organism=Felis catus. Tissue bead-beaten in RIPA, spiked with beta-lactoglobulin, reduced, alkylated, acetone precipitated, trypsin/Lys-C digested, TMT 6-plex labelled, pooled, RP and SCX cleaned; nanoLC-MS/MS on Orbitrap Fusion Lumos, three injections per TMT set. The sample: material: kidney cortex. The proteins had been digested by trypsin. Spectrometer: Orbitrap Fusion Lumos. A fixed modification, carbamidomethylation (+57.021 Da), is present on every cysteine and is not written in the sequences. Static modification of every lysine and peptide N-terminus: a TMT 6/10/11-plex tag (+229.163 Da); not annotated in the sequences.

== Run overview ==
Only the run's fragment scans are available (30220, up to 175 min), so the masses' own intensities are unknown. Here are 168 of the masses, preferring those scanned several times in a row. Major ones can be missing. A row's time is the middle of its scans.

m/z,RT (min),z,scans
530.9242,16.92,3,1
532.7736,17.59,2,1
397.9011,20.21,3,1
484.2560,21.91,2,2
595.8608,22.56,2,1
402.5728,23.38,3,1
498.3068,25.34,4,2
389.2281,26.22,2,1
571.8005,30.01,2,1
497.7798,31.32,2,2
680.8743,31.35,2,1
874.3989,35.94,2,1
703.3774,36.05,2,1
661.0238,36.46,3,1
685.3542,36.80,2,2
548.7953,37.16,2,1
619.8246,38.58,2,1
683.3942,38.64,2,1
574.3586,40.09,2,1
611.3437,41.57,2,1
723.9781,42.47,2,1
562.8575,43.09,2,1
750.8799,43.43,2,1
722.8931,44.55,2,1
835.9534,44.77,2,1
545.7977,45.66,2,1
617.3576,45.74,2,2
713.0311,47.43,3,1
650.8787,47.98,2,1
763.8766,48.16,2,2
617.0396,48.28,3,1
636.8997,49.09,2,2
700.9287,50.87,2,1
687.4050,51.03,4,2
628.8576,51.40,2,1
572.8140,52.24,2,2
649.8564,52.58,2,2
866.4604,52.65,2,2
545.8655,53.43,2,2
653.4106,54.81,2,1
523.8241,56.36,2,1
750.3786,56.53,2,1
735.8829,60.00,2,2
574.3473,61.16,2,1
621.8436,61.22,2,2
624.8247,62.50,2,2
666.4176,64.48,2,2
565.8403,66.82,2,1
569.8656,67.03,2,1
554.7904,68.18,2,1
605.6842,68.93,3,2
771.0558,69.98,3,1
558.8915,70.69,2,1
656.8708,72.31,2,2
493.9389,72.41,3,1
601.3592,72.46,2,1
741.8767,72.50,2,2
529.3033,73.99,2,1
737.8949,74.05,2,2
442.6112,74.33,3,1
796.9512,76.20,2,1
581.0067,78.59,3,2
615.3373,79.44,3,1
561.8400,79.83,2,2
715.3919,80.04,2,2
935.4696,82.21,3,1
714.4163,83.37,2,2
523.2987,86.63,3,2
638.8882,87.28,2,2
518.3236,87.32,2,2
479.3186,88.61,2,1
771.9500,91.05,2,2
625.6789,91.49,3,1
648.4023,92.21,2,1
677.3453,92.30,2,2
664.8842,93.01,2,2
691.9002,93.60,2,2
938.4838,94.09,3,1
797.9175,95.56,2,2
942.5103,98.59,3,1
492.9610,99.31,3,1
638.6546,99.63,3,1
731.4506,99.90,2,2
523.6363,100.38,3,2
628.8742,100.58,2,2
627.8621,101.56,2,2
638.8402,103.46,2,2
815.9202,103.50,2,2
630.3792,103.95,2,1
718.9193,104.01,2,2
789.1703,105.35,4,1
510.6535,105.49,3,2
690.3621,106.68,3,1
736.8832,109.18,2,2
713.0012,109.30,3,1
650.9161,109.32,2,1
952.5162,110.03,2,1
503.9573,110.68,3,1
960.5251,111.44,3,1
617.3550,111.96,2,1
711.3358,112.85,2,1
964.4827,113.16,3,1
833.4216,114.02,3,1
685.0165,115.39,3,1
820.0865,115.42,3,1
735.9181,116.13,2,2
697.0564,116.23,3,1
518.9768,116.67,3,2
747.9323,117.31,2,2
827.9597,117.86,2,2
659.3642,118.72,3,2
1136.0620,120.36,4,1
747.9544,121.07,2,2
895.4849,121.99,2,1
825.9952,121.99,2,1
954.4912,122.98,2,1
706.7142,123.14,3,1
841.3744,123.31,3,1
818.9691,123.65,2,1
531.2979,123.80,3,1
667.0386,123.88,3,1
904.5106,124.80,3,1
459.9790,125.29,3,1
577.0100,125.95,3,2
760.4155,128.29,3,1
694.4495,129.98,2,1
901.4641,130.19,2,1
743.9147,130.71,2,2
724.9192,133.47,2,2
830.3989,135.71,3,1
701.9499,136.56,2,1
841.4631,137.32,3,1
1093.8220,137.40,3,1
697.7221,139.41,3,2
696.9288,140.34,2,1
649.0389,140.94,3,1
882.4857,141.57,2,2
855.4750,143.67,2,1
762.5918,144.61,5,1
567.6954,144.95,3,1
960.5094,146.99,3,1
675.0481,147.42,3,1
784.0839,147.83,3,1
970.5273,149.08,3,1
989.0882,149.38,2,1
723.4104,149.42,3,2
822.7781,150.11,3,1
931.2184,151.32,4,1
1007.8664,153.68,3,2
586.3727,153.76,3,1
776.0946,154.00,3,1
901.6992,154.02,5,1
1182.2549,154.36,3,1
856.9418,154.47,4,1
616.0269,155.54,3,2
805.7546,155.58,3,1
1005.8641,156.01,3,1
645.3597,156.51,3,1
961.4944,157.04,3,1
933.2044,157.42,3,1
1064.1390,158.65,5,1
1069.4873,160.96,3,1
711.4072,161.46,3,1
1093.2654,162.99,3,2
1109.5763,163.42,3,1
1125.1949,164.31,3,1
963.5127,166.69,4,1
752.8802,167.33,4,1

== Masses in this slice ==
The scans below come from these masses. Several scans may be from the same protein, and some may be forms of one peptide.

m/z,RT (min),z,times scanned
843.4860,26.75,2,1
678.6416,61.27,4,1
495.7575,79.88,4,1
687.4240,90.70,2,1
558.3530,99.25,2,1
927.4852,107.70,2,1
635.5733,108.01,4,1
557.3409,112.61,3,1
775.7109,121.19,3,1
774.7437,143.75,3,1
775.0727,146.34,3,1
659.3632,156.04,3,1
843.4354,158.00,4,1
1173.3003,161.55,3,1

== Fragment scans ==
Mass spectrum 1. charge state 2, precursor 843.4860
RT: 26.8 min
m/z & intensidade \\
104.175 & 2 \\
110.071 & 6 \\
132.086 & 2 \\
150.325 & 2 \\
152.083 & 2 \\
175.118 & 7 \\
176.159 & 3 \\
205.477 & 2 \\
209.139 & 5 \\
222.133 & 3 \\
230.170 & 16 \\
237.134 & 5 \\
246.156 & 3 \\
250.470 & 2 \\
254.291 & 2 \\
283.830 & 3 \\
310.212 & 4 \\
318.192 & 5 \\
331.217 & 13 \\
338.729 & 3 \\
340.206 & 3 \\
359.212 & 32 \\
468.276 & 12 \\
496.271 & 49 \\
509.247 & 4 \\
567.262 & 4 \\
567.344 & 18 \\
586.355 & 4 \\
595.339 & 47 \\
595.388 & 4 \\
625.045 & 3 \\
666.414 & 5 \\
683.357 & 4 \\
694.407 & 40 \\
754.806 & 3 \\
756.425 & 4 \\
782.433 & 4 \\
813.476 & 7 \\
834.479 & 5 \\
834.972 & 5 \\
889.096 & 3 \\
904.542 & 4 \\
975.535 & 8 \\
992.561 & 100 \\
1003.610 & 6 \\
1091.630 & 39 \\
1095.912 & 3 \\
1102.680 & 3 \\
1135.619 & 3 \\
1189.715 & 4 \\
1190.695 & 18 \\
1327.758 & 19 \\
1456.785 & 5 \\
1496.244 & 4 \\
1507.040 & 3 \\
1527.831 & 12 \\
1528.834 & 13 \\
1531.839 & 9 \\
Annotated peaks: y1 +R = 175.118, y2 +A = 246.156, y6 = 683.357, y9 +PIV = 992.561, y10 +V = 1091.630, y11 +V = 1190.695, y12 +H = 1327.758, b1 +E = 359.212, b2 +H = 496.271, b3 +V = 595.339, b4 +V = 694.407, b6 +PI = 904.542, b7 +V = 1003.610, b8 +V = 1102.680, b9 +S = 1189.715, b12^2+ +HNA = 756.425, y5-NH3 = 567.262, y9-NH3 = 975.535, b9-H2O^2+ = 586.355, a1 = 331.217, a2 = 468.276, a3 = 567.344, a4 = 666.414, p-H2O^2+ = 834.479, p-NH3^2+ = 834.972, int. HV-CO = 209.139, int. HV = 237.134, int. VPI = 310.212, imm(H) = 110.071, cleaved tag = 230.170
Plausible peptides:
  EHVVPIVVSHNAR (confidence 0.99)
Protein: Cadherin domain-containing protein (CDH16, A0ABI7W4K3)

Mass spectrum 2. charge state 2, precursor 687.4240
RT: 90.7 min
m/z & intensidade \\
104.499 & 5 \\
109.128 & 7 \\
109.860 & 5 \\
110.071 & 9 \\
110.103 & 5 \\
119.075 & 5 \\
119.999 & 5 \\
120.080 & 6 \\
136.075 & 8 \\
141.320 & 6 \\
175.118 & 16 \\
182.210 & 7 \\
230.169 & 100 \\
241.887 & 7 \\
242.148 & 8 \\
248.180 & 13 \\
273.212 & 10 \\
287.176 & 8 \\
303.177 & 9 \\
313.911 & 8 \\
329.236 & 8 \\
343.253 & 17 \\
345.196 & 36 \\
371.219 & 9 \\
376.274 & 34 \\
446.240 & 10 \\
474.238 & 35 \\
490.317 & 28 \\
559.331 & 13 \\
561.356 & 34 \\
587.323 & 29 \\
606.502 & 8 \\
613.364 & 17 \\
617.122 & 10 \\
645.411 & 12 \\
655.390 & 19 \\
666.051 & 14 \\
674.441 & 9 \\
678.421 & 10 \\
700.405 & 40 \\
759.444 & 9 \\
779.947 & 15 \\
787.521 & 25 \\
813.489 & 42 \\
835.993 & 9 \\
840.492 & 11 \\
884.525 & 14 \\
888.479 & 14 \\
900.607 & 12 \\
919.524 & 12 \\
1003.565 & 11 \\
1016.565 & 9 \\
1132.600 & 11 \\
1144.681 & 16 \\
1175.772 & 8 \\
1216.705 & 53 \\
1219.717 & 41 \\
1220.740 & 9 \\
Annotated peaks: y1 +K = 376.274, y2 +N = 490.317, y3 +A = 561.356, y4 +L = 674.441, y5 +L = 787.521, y6 +I = 900.607, b1 +D = 345.196, b2 +E = 474.238, b3 +I = 587.323, b4 +L = 700.405, b5 +L = 813.489, b6 +A = 884.525, a2 = 446.240, a3 = 559.331, p-H2O^2+ = 678.421, cleaved tag = 230.169
Plausible peptides:
  DEILLANK (confidence 0.99)
Protein: Delta-1-pyrroline-5-carboxylate synthase (ALDH18A1, A0ABI7WVH9)

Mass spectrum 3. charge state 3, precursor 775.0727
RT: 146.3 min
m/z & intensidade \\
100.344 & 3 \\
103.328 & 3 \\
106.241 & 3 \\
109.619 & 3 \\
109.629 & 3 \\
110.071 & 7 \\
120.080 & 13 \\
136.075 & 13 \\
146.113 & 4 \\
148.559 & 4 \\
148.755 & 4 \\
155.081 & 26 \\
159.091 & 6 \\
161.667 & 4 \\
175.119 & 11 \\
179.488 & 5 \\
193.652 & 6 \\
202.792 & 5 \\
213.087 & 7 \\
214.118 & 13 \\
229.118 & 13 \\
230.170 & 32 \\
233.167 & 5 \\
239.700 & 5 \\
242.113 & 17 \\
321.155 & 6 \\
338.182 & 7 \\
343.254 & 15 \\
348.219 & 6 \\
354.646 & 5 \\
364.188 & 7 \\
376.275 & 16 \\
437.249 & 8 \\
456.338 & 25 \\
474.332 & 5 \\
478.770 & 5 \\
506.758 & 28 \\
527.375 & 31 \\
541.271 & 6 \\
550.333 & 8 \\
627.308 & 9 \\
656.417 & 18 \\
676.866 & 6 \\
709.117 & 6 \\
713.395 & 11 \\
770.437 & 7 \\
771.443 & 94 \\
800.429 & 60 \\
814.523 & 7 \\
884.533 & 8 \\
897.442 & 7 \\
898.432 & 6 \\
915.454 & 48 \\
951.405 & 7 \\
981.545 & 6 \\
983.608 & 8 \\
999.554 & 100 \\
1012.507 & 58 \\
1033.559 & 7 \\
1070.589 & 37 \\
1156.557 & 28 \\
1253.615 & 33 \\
Annotated peaks: y1 +R = 175.119, y2 +Y = 338.182, y3 +V = 437.249, y4 +I = 550.333, y5 +Y = 713.395, y6 +S = 800.429, y7 +N[+0.9840] = 915.454, y8 +P = 1012.507, y8^2+ = 506.758, y10 +GS = 1156.557, y11 +P = 1253.615, y11^2+ = 627.308, b1 +L = 343.254, b2 +L = 456.338, b3 +A = 527.375, b4 +E = 656.417, b5 +D = 771.443, b6 +L = 884.533, b7 +D = 999.554, b8 +A = 1070.589, y2-NH3 = 321.155, y7-H2O = 897.442, y7-NH3 = 898.432, y9-H2O^2+ = 541.271, b7-H2O = 981.545, int. PG = 155.081, int. PN[+0.9840] = 213.087, int. DL = 229.118, int. PGS = 242.113, int. SYI = 364.188, imm(Y) = 136.075, cleaved tag = 230.170
Plausible peptides:
  LLAEDLDAPGSPN[+0.9840]SYIVYR (confidence 0.99)
Protein: Cadherin domain-containing protein (CDH16, A0ABI7W4K3)

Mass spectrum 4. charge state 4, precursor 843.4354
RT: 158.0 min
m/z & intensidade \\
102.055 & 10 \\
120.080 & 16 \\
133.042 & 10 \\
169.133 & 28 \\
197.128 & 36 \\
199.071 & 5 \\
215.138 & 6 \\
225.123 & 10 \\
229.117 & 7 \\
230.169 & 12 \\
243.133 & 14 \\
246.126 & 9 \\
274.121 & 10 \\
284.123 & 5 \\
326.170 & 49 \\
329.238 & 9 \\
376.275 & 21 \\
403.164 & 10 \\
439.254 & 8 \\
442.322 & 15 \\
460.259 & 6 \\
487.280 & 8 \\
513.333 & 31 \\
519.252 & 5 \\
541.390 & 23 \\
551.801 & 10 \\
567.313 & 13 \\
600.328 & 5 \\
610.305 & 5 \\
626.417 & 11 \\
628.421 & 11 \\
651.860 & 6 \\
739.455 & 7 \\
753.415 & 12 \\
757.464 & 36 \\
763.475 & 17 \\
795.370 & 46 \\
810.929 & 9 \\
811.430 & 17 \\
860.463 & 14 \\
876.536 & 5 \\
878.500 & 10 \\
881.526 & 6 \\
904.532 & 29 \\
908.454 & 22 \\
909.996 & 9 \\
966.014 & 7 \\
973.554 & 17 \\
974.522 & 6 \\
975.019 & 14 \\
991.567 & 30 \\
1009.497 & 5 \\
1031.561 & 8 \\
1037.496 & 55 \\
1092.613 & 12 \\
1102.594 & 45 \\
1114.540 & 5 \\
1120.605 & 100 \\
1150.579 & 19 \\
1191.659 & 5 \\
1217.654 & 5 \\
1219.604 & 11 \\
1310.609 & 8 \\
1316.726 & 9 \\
Annotated peaks: y1 +K = 376.275, y2 +H = 513.333, y3 +I = 626.417, y4 +H = 763.475, y5 +D = 878.500, y8 +EAI = 1191.659, y11^2+ +SVQ = 753.415, y12^2+ +D = 810.929, y13^2+ +V = 860.463, y14^2+ +V = 909.996, y15^2+ +E = 974.522, b2 +TE = 460.259, b5 +YGD = 795.370, b6 +L = 908.454, b7 +E = 1037.496, b8 +L = 1150.579, b9 +C = 1310.609, a7 = 1009.497, int. ELC = 403.164, imm(E) = 102.055, imm(C(cam)) = 133.042, cleaved tag = 230.169, y12^2+ isotope = 811.430, y15^2+ isotope = 975.019
Plausible peptides:
  TEYGDLELCIEVVDSVQEAIDHIHK (confidence 0.99)
Protein: Delta-1-pyrroline-5-carboxylate synthase (ALDH18A1, A0ABI7WVH9)

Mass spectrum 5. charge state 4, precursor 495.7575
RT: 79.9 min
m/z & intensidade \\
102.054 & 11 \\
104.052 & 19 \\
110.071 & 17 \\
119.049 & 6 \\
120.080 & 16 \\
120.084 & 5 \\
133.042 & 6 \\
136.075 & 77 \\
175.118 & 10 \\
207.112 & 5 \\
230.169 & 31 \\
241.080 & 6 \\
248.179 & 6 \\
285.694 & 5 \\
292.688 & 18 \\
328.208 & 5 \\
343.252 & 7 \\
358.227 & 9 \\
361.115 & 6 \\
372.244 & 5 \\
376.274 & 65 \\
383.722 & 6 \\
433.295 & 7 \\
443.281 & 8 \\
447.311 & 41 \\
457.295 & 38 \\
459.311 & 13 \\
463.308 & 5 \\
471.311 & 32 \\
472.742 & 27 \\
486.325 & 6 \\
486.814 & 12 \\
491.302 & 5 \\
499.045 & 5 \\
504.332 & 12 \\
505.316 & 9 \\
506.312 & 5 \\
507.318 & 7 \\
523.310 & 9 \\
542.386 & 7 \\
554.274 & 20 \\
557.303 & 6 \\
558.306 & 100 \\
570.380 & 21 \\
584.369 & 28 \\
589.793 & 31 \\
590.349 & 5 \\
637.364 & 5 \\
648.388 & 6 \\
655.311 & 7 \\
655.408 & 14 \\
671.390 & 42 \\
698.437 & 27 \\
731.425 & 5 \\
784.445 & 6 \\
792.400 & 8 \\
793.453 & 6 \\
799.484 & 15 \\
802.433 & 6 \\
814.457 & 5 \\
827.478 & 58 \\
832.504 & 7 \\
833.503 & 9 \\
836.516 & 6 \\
Annotated peaks: y1 +K = 376.274, y2 +A = 447.311, y3 +H = 584.369, y3^2+ = 292.688, y4 +A = 655.408, y4^2+ = 328.208, y5 +E = 784.445, y6^2+ +C = 472.742, y7^2+ +Y = 554.274, y8^2+ +A = 589.793, y9^2+ +M = 655.311, b2 +AA = 372.244, b3 +A = 443.281, b4 +D = 558.306, b5 +L = 671.390, b6 +M = 802.433, y5-H2O^2+ = 383.722, int. CEA = 361.115, imm(E) = 102.054, imm(M) = 104.052, imm(H) = 110.071, imm(C(cam)) = 133.042, imm(Y) = 136.075, cleaved tag = 230.169
Plausible peptides:
  AAADLMAYCEAHAK (confidence 0.99)
Protein: Guanine nucleotide-binding protein subunit gamma (GNG2, A0ABI7WGN8)

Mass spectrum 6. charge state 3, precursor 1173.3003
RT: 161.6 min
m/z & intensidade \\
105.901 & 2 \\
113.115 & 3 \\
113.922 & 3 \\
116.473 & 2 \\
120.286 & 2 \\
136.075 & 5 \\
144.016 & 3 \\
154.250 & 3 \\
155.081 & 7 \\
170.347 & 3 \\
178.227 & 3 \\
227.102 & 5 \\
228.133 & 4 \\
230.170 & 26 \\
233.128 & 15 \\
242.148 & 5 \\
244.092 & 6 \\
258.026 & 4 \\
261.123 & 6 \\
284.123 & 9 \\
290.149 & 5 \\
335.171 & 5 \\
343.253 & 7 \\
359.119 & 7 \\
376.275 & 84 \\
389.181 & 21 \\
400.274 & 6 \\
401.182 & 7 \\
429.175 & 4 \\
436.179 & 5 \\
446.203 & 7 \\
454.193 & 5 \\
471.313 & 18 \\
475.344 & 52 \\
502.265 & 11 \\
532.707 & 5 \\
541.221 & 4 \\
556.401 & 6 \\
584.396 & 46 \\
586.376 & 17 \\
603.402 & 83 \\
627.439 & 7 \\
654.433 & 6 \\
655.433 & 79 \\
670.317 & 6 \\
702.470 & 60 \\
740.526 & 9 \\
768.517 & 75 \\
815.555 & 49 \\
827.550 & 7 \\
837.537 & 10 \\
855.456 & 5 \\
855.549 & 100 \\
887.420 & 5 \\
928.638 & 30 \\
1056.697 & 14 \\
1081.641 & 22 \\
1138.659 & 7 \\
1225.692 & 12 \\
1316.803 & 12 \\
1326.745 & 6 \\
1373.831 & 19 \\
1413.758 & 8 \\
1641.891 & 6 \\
Annotated peaks: y1 +K = 376.275, y2 +V = 475.344, y3 +Q = 603.402, y4 +V = 702.470, y5 +L = 815.555, y6 +L = 928.638, y7 +Q = 1056.697, y9 +PY = 1316.803, y10 +G = 1373.831, b1 +L = 343.253, b2 +G = 400.274, b3 +A = 471.313, b4 +L = 584.396, b5 +A = 655.433, b6 +L = 768.517, b7 +S = 855.549, b9 +PE = 1081.641, b10 +G = 1138.659, b11 +S = 1225.692, b12 +T = 1326.745, b15 +SLD = 1641.891, y3-NH3 = 586.376, b7-H2O = 837.537, a4 = 556.401, a5 = 627.439, a6 = 740.526, a7 = 827.550, int. GP = 155.081, int. PE = 227.102, int. VQ = 228.133, int. PY-CO = 233.128, int. QL = 242.148, int. DQ = 244.092, int. PY = 261.123, int. PEG = 284.123, int. DQD = 359.119, int. PYQ = 389.181, int. GPYQ = 446.203, int. PYQL = 502.265, imm(Y) = 136.075, cleaved tag = 230.170
Plausible peptides:
  LGALALSPEGSTSLDQDMEGPYQLLVQVK (confidence 0.99)
Protein: Cadherin domain-containing protein (CDH16, A0ABI7W4K3)

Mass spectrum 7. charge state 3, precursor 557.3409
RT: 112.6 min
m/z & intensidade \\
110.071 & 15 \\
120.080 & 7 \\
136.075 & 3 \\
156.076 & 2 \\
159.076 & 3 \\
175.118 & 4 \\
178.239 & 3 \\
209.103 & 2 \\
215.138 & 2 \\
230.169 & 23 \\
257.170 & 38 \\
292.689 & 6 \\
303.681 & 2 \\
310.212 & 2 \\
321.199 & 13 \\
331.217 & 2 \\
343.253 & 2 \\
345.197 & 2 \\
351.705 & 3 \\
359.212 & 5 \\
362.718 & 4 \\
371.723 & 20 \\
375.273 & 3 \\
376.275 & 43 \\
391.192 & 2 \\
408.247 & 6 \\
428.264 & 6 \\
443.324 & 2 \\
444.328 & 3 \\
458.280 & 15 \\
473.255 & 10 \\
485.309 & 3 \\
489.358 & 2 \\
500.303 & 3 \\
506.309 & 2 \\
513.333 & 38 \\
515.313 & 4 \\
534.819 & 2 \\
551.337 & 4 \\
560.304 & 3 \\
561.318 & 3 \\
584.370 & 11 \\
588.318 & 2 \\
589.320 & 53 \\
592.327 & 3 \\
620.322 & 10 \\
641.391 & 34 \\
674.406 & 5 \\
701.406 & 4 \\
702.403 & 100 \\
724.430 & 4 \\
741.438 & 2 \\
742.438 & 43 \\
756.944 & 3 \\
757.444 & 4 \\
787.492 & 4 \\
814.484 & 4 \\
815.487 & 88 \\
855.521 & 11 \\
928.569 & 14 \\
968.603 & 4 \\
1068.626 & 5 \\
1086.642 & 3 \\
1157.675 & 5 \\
Annotated peaks: y1 +K = 376.275, y2 +H = 513.333, y2^2+ = 257.170, y3 +A = 584.370, y3^2+ = 292.689, y4 +G = 641.391, y4^2+ = 321.199, y5 +T = 742.438, y5^2+ = 371.723, y6 +I = 855.521, y6^2+ = 428.264, y7 +L = 968.603, b1 +E = 359.212, b2 +V = 458.280, b3 +M = 589.320, b4 +I = 702.403, b5 +L = 815.487, b6 +I = 928.569, b8 +TG = 1086.642, b9 +A = 1157.675, y5-H2O = 724.430, y5-H2O^2+ = 362.718, b8-H2O = 1068.626, a1 = 331.217, a4 = 674.406, a5 = 787.492, p-H2O^3+ = 551.337, int. TG = 159.076, int. AH = 209.103, int. IT = 215.138, imm(H) = 110.071, cleaved tag = 230.169
Plausible peptides:
  EVMILITGAHK (confidence 0.99)
Protein: Glucosamine-6-phosphate isomerase (GNPDA1, A0ABI8AI95)

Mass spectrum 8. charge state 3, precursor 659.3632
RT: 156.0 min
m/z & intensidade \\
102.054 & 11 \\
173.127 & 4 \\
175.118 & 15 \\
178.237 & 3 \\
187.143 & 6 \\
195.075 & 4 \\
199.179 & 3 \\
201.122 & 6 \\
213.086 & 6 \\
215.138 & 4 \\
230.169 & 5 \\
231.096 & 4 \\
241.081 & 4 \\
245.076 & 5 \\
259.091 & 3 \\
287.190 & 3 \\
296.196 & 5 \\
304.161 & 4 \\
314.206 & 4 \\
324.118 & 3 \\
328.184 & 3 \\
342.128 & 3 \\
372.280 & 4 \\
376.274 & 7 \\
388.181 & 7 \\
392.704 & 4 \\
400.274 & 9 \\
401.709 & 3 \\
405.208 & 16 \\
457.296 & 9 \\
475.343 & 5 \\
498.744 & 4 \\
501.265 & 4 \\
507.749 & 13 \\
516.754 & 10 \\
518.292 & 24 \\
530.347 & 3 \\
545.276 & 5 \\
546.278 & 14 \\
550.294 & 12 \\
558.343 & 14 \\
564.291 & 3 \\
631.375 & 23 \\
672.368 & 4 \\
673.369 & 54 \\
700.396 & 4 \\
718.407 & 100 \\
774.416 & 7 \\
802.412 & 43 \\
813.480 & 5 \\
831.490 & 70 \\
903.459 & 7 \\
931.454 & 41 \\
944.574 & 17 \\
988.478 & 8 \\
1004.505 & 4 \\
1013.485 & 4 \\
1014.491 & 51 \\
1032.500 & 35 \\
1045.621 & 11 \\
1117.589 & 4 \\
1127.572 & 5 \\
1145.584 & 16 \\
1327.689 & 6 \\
Annotated peaks: y1 +R = 175.118, y2 +E = 304.161, y3 +T = 405.208, y4 +L = 518.292, y5 +I = 631.375, y6 +S = 718.407, y7 +I = 831.490, y8 +L = 944.574, y9 +T = 1045.621, b1 +G = 287.190, b2 +I = 400.274, b3 +G = 457.296, b4 +T = 558.343, b5 +D = 673.369, b6 +E = 802.412, b7 +E = 931.454, b8 +T = 1032.500, b9 +L = 1145.584, y3-NH3 = 388.181, y4-NH3 = 501.265, y6-H2O = 700.396, y7-H2O = 813.480, b8-H2O = 1014.491, b9-H2O = 1127.572, b11-H2O = 1327.689, a2 = 372.280, a4 = 530.347, a6 = 774.416, a7 = 903.459, a8 = 1004.505, a9 = 1117.589, int. IS-CO = 173.127, int. TL-CO = 187.143, int. IS = 201.122, int. ET-H2O = 213.086, int. TL = 215.138, int. ET = 231.096, int. EE-H2O = 241.081, int. DE = 245.076, int. EE = 259.091, int. LIS-H2O = 296.196, int. LIS = 314.206, imm(E) = 102.054, cleaved tag = 230.169
Plausible peptides:
  GIGTDEETLISILTER (confidence 0.99)
Protein: Annexin (ANXA3, A0ABI7ZDA7)

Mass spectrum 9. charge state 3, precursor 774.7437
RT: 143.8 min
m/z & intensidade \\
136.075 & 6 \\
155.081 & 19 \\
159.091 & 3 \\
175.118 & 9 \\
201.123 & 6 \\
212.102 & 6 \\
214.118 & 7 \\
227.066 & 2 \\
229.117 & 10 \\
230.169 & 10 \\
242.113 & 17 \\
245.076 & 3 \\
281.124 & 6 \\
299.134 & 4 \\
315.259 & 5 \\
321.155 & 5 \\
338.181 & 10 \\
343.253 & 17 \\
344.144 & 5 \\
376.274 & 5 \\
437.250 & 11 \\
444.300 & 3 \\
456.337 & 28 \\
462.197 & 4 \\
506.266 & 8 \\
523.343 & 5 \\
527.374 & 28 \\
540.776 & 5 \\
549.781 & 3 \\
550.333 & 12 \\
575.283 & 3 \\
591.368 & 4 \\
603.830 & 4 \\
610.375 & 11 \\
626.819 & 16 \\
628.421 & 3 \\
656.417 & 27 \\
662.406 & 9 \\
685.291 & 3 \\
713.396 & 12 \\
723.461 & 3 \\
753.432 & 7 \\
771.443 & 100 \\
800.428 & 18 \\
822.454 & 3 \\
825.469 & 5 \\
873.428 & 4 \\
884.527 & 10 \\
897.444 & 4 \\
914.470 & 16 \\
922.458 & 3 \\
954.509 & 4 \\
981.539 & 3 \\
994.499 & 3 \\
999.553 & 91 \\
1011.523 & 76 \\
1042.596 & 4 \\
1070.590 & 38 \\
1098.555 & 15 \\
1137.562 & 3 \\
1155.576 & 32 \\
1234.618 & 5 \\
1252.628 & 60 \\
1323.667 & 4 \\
Compared with scan 3, this peptide measures about 0.99 Da lighter. Shared peaks include scan 3's b7, b8, y1, y2, y3, y4, y5 and y6. Moved by the same mass, divided by the ion's charge: that scan's y7 to 914.470, y8 to 1011.523, y8^2+ to 506.266, y10 to 1155.576, y11 to 1252.628.
Annotated peaks: y1 +R = 175.118, y2 +Y = 338.181, y3 +V = 437.250, y4 +I = 550.333, y5 +Y = 713.396, y6 +S = 800.428, y7 +N = 914.470, y8 +P = 1011.523, y8^2+ = 506.266, y9 +S = 1098.555, y9^2+ = 549.781, y10 +G = 1155.576, y11 +P = 1252.628, y11^2+ = 626.819, y12 +A = 1323.667, b1 +L = 343.253, b2 +L = 456.337, b3 +A = 527.374, b4 +E = 656.417, b5 +D = 771.443, b6 +L = 884.527, b7 +D = 999.553, b8 +A = 1070.590, y2-NH3 = 321.155, y7-NH3 = 897.444, y8-NH3 = 994.499, y9-H2O^2+ = 540.776, y10-H2O = 1137.562, y11-H2O = 1234.618, b5-H2O = 753.432, b7-H2O = 981.539, a1 = 315.259, a4 = 628.421, a8 = 1042.596, int. PG = 155.081, int. DL-CO = 201.123, int. PN = 212.102, int. ED-H2O = 227.066, int. DL = 229.117, int. PGS = 242.113, int. ED = 245.076, int. SPN-H2O = 281.124, int. SPN = 299.134, int. DLD = 344.144, int. PNSY = 462.197, int. PNSYI = 575.283, imm(Y) = 136.075, cleaved tag = 230.169
Plausible peptides:
  LLAEDLDAPGSPNSYIVYR (confidence 0.99)
Protein: Cadherin domain-containing protein (CDH16, A0ABI7W4K3)

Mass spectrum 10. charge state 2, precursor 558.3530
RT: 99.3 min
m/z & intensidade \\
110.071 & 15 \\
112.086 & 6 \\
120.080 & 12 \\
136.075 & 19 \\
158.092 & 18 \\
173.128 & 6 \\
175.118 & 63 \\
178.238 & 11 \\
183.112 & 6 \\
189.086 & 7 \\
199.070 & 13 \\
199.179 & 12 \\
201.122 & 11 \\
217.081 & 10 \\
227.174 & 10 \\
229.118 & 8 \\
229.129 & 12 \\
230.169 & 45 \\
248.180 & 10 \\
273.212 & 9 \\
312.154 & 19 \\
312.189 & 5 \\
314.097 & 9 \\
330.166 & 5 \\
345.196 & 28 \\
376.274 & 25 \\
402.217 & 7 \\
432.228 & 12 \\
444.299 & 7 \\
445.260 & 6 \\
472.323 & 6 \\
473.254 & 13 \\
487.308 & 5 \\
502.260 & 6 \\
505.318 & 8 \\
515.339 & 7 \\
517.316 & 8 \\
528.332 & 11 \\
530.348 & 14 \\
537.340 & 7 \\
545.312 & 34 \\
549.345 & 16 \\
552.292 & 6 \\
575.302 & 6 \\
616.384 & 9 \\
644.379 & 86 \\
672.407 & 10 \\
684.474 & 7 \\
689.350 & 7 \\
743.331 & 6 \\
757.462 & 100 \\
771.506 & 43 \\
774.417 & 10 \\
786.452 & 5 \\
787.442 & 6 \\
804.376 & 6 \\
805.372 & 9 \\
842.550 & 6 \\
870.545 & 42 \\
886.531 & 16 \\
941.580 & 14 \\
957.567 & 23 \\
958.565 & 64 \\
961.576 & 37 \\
Annotated peaks: y1 +R = 175.118, y4 +LLA = 472.323, y6 +LV = 684.474, y7 +S = 771.506, b1 +D = 345.196, b2 +S = 432.228, b3 +L = 545.312, b4 +V = 644.379, b5 +L = 757.462, b6 +L = 870.545, b7 +A = 941.580, y1-NH3 = 158.092, y2-NH3 = 229.129, a3 = 517.316, a4 = 616.384, a6 = 842.550, p-H2O^2+ = 549.345, int. SL-CO = 173.128, int. SL-H2O = 183.112, int. LL-CO = 199.179, int. SL = 201.122, int. LL = 227.174, imm(R-NH3) = 112.086, cleaved tag = 230.169
Plausible peptides:
  DSLVLLAR (confidence 0.99)
Protein: Probable cytosolic iron-sulfur protein assembly protein CIAO1 (CIAO1, A0ABI7YKM7)

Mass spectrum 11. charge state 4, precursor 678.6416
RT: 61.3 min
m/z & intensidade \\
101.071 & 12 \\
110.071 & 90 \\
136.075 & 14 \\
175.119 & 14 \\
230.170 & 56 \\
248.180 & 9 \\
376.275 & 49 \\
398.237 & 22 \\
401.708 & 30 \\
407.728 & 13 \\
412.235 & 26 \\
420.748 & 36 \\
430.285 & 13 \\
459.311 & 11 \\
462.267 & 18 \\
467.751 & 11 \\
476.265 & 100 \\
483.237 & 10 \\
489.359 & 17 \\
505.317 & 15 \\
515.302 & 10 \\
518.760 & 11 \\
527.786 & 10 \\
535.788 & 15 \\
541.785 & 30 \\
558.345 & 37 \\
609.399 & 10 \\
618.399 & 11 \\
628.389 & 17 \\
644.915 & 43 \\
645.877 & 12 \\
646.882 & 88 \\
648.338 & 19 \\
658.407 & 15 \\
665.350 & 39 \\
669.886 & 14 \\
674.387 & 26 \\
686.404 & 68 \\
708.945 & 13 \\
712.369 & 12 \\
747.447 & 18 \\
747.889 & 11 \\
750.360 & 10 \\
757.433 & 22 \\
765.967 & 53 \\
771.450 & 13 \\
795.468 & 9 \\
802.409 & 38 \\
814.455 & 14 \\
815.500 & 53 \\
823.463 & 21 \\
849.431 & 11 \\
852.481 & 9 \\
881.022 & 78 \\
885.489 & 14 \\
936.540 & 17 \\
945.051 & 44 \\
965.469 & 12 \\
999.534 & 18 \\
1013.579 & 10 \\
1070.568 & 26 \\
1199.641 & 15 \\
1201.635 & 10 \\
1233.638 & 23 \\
Annotated peaks: y1 +K = 376.275, y2 +I = 489.359, y3 +E = 618.399, y4 +E = 747.447, y6^2+ +LK = 609.399, y7^2+ +A = 644.915, y8^2+ +Q = 708.945, y9^2+ +N = 765.967, y10^2+ +V = 815.500, y11^2+ +M = 881.022, y12^2+ +Q = 945.051, y13^2+ +H = 1013.579, b2 +TV = 430.285, b3 +Q = 558.345, b4 +Q = 686.404, b5 +H = 823.463, b5^2+ = 412.235, b6^2+ +Q = 476.265, b7^2+ +M = 541.785, b9^2+ +VN = 648.338, b10^2+ +Q = 712.369, b11^2+ +A = 747.889, y12-NH3^2+ = 936.540, b6-NH3^2+ = 467.751, a4 = 658.407, a5 = 795.468, p-NH3^4+ = 674.387, imm(Q) = 101.071, imm(H) = 110.071, cleaved tag = 230.170
Plausible peptides:
  TVQQHQMVNQALKEEIK (confidence 0.99)
Protein: BolA family member 3 (BOLA3, A0ABI7XCV1)
Further peaks fit a co-eluting peptide: GDLLEGANAYHCEK/3 at m/z 679.02, with y2 = 505.317, b3 = 515.302, b4 = 628.389, y3 = 665.350, b5 = 757.433, y4 = 802.409, b6 = 814.455, b7 = 885.489, y5 = 965.469, b8 = 999.534, b9 = 1070.568, b10 = 1233.638

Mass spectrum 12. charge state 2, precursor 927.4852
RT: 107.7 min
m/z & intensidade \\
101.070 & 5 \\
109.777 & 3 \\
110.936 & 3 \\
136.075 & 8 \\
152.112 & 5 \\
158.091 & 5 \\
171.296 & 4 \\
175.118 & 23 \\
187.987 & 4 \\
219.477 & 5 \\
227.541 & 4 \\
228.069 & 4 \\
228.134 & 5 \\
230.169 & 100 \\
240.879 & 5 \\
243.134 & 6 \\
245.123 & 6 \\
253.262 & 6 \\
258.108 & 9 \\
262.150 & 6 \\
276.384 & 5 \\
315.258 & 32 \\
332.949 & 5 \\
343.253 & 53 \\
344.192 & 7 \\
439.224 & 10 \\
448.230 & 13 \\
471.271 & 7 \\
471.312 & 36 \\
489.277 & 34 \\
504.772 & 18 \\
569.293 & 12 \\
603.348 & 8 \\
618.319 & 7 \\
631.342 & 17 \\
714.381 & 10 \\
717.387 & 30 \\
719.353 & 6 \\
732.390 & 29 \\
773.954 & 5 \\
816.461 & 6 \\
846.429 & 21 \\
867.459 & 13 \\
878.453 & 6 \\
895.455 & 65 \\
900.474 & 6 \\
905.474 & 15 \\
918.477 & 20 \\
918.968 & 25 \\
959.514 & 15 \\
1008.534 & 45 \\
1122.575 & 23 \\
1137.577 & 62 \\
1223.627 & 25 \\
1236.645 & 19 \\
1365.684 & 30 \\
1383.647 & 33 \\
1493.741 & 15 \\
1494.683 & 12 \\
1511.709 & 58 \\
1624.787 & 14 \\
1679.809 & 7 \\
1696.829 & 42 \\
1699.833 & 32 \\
Annotated peaks: y1 +R = 175.118, y2 +S = 262.150, y4 +QV = 489.277, y5 +E = 618.319, y6 +V = 717.387, y7 +E = 846.429, y8 +I = 959.514, y9 +Y = 1122.575, y10 +T = 1223.627, y11 +C = 1383.647, y12 +Q = 1511.709, b1 +L = 343.253, b2 +Q = 471.312, b3 +C = 631.342, b4 +T = 732.390, b5 +Y = 895.455, b6 +I = 1008.534, b7 +E = 1137.577, b8 +V = 1236.645, b9 +E = 1365.684, b10 +Q = 1493.741, y1-NH3 = 158.091, y2-NH3 = 245.123, y3-NH3 = 344.192, y4-H2O = 471.271, y12-NH3 = 1494.683, b4-H2O = 714.381, a1 = 315.258, a3 = 603.348, a5 = 867.459, p-H2O^2+ = 918.477, p-NH3^2+ = 918.968, int. QV = 228.134, int. IE = 243.134, int. EQ = 258.108, imm(Q) = 101.070, imm(Y) = 136.075, cleaved tag = 230.169
Plausible peptides:
  LQCTYIEVEQVSR (confidence 0.99)
Protein: Secernin-2 (SCRN2, A0ABI8AJR8)

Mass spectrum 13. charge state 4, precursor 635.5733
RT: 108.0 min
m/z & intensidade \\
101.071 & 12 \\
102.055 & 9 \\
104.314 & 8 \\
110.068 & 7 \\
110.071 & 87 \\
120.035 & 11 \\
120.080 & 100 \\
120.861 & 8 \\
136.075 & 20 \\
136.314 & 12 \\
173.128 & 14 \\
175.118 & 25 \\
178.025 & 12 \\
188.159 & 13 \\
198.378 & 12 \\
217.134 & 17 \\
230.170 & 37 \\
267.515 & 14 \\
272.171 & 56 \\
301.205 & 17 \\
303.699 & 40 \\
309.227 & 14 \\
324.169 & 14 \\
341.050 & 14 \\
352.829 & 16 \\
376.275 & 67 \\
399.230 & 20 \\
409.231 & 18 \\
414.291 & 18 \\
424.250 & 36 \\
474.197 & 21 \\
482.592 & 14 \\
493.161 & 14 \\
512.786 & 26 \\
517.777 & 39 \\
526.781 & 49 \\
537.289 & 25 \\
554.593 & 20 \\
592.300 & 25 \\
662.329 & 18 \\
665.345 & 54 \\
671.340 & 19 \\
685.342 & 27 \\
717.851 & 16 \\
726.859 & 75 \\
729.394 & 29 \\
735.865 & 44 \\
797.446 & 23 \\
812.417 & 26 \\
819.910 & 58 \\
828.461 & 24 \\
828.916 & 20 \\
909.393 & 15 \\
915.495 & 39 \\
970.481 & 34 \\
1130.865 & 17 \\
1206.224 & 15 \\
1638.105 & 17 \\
Annotated peaks: y1 +R = 175.118, y2 +P = 272.171, y3 +H = 409.231, y4 +Q = 537.289, y5 +Q = 665.345, y6 +F = 812.417, y8 +SA = 970.481, y8^3+ = 324.169, b1 +A = 301.205, b2 +I = 414.291, b5 +EEG = 729.394, b6 +V = 828.461, b7 +S = 915.495, b8^2+ +H = 526.781, b9^2+ +M = 592.300, b10^2+ +W = 685.342, b11^2+ +T = 735.865, b13^2+ +VS = 828.916, b8-H2O^2+ = 517.777, b11-H2O^2+ = 726.859, b13-H2O^2+ = 819.910, imm(Q) = 101.071, imm(E) = 102.055, imm(H) = 110.071, imm(F) = 120.080, cleaved tag = 230.170
Plausible peptides:
  AIEEGVSHMWTVSAFQQHPR (confidence 0.99)
Protein: Glucosamine-6-phosphate isomerase (GNPDA1, A0ABI8AI95)

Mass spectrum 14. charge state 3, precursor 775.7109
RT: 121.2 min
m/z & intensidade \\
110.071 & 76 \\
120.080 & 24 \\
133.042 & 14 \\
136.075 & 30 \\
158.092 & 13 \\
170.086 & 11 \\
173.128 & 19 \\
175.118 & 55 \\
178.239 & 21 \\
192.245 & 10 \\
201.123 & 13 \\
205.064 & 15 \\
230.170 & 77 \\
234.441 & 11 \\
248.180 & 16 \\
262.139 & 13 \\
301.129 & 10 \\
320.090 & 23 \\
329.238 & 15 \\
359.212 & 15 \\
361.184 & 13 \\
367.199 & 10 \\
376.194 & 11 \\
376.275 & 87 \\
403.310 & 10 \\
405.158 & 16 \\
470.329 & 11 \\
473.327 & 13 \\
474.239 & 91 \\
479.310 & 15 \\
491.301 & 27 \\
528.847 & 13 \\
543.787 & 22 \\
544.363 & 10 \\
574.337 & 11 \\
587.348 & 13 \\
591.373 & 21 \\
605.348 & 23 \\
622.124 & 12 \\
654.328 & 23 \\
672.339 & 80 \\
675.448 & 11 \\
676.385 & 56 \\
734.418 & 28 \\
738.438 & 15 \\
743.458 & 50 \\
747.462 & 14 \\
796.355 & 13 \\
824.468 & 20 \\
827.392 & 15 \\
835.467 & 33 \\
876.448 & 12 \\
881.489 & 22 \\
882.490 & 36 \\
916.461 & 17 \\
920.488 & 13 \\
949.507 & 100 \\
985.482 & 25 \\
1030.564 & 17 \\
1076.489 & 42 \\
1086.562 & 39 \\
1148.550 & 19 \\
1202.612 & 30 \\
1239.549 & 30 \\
Annotated peaks: y1 +R = 175.118, y3 +AD = 361.184, y5 +LL = 587.348, y6 +F = 734.418, y7 +T = 835.467, y8 +N = 949.507, y9 +H = 1086.562, y9^2+ = 543.787, y13^2+ = 827.392, b1 +E = 359.212, b2 +D = 474.239, b4 +PT = 672.339, b6 +PF = 916.461, b7 +C = 1076.489, b8 +Y = 1239.549, b11^2+ +HNT = 796.355, y1-NH3 = 158.092, b4-H2O = 654.328, int. YH = 301.129, int. PFC = 405.158, imm(H) = 110.071, imm(F) = 120.080, imm(C(cam)) = 133.042, imm(Y) = 136.075, cleaved tag = 230.170
Plausible peptides:
  EDPTPFCYHNTFLLADR (confidence 0.99)
Protein: Secernin-2 (SCRN2, A0ABI8AJR8)

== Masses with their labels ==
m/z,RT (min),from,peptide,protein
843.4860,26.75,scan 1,EHVVPIVVSHNAR,CDH16
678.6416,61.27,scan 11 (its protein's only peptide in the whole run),TVQQHQMVNQALKEEIK,BOLA3 (rests on one peptide)
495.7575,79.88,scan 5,AAADLMAYCEAHAK,GNG2
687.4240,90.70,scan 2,DEILLANK,ALDH18A1
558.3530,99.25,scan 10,DSLVLLAR,CIAO1
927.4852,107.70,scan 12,LQCTYIEVEQVSR,SCRN2
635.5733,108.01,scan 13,AIEEGVSHMWTVSAFQQHPR,GNPDA1
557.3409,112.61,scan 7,EVMILITGAHK,GNPDA1
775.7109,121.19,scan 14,EDPTPFCYHNTFLLADR,SCRN2
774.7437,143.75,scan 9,LLAEDLDAPGSPNSYIVYR,CDH16
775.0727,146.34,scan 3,LLAEDLDAPGSPN[+0.9840]SYIVYR,CDH16
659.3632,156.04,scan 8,GIGTDEETLISILTER,ANXA3
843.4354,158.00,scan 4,TEYGDLELCIEVVDSVQEAIDHIHK,ALDH18A1
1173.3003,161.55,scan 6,LGALALSPEGSTSLDQDMEGPYQLLVQVK,CDH16

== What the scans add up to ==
- Scans 1, 3, 6 and 9: 3 peptides of Cadherin domain-containing protein (CDH16, A0ABI7W4K3). These scans cover residues 186-214, 358-376 and 739-751 of its 829 residues.
- Scans 2 and 4: 2 peptides of Delta-1-pyrroline-5-carboxylate synthase (ALDH18A1, A0ABI7WVH9). These scans cover residues 403-410 and 668-692 of its 797 residues.
- Scans 7 and 13: 2 peptides of Glucosamine-6-phosphate isomerase (GNPDA1, A0ABI8AI95). These scans cover residues 198-208 and 215-234 of its 289 residues.
- Scans 12 and 14: 2 peptides of Secernin-2 (SCRN2, A0ABI8AJR8). These scans cover residues 65-77 and 158-174 of its 433 residues.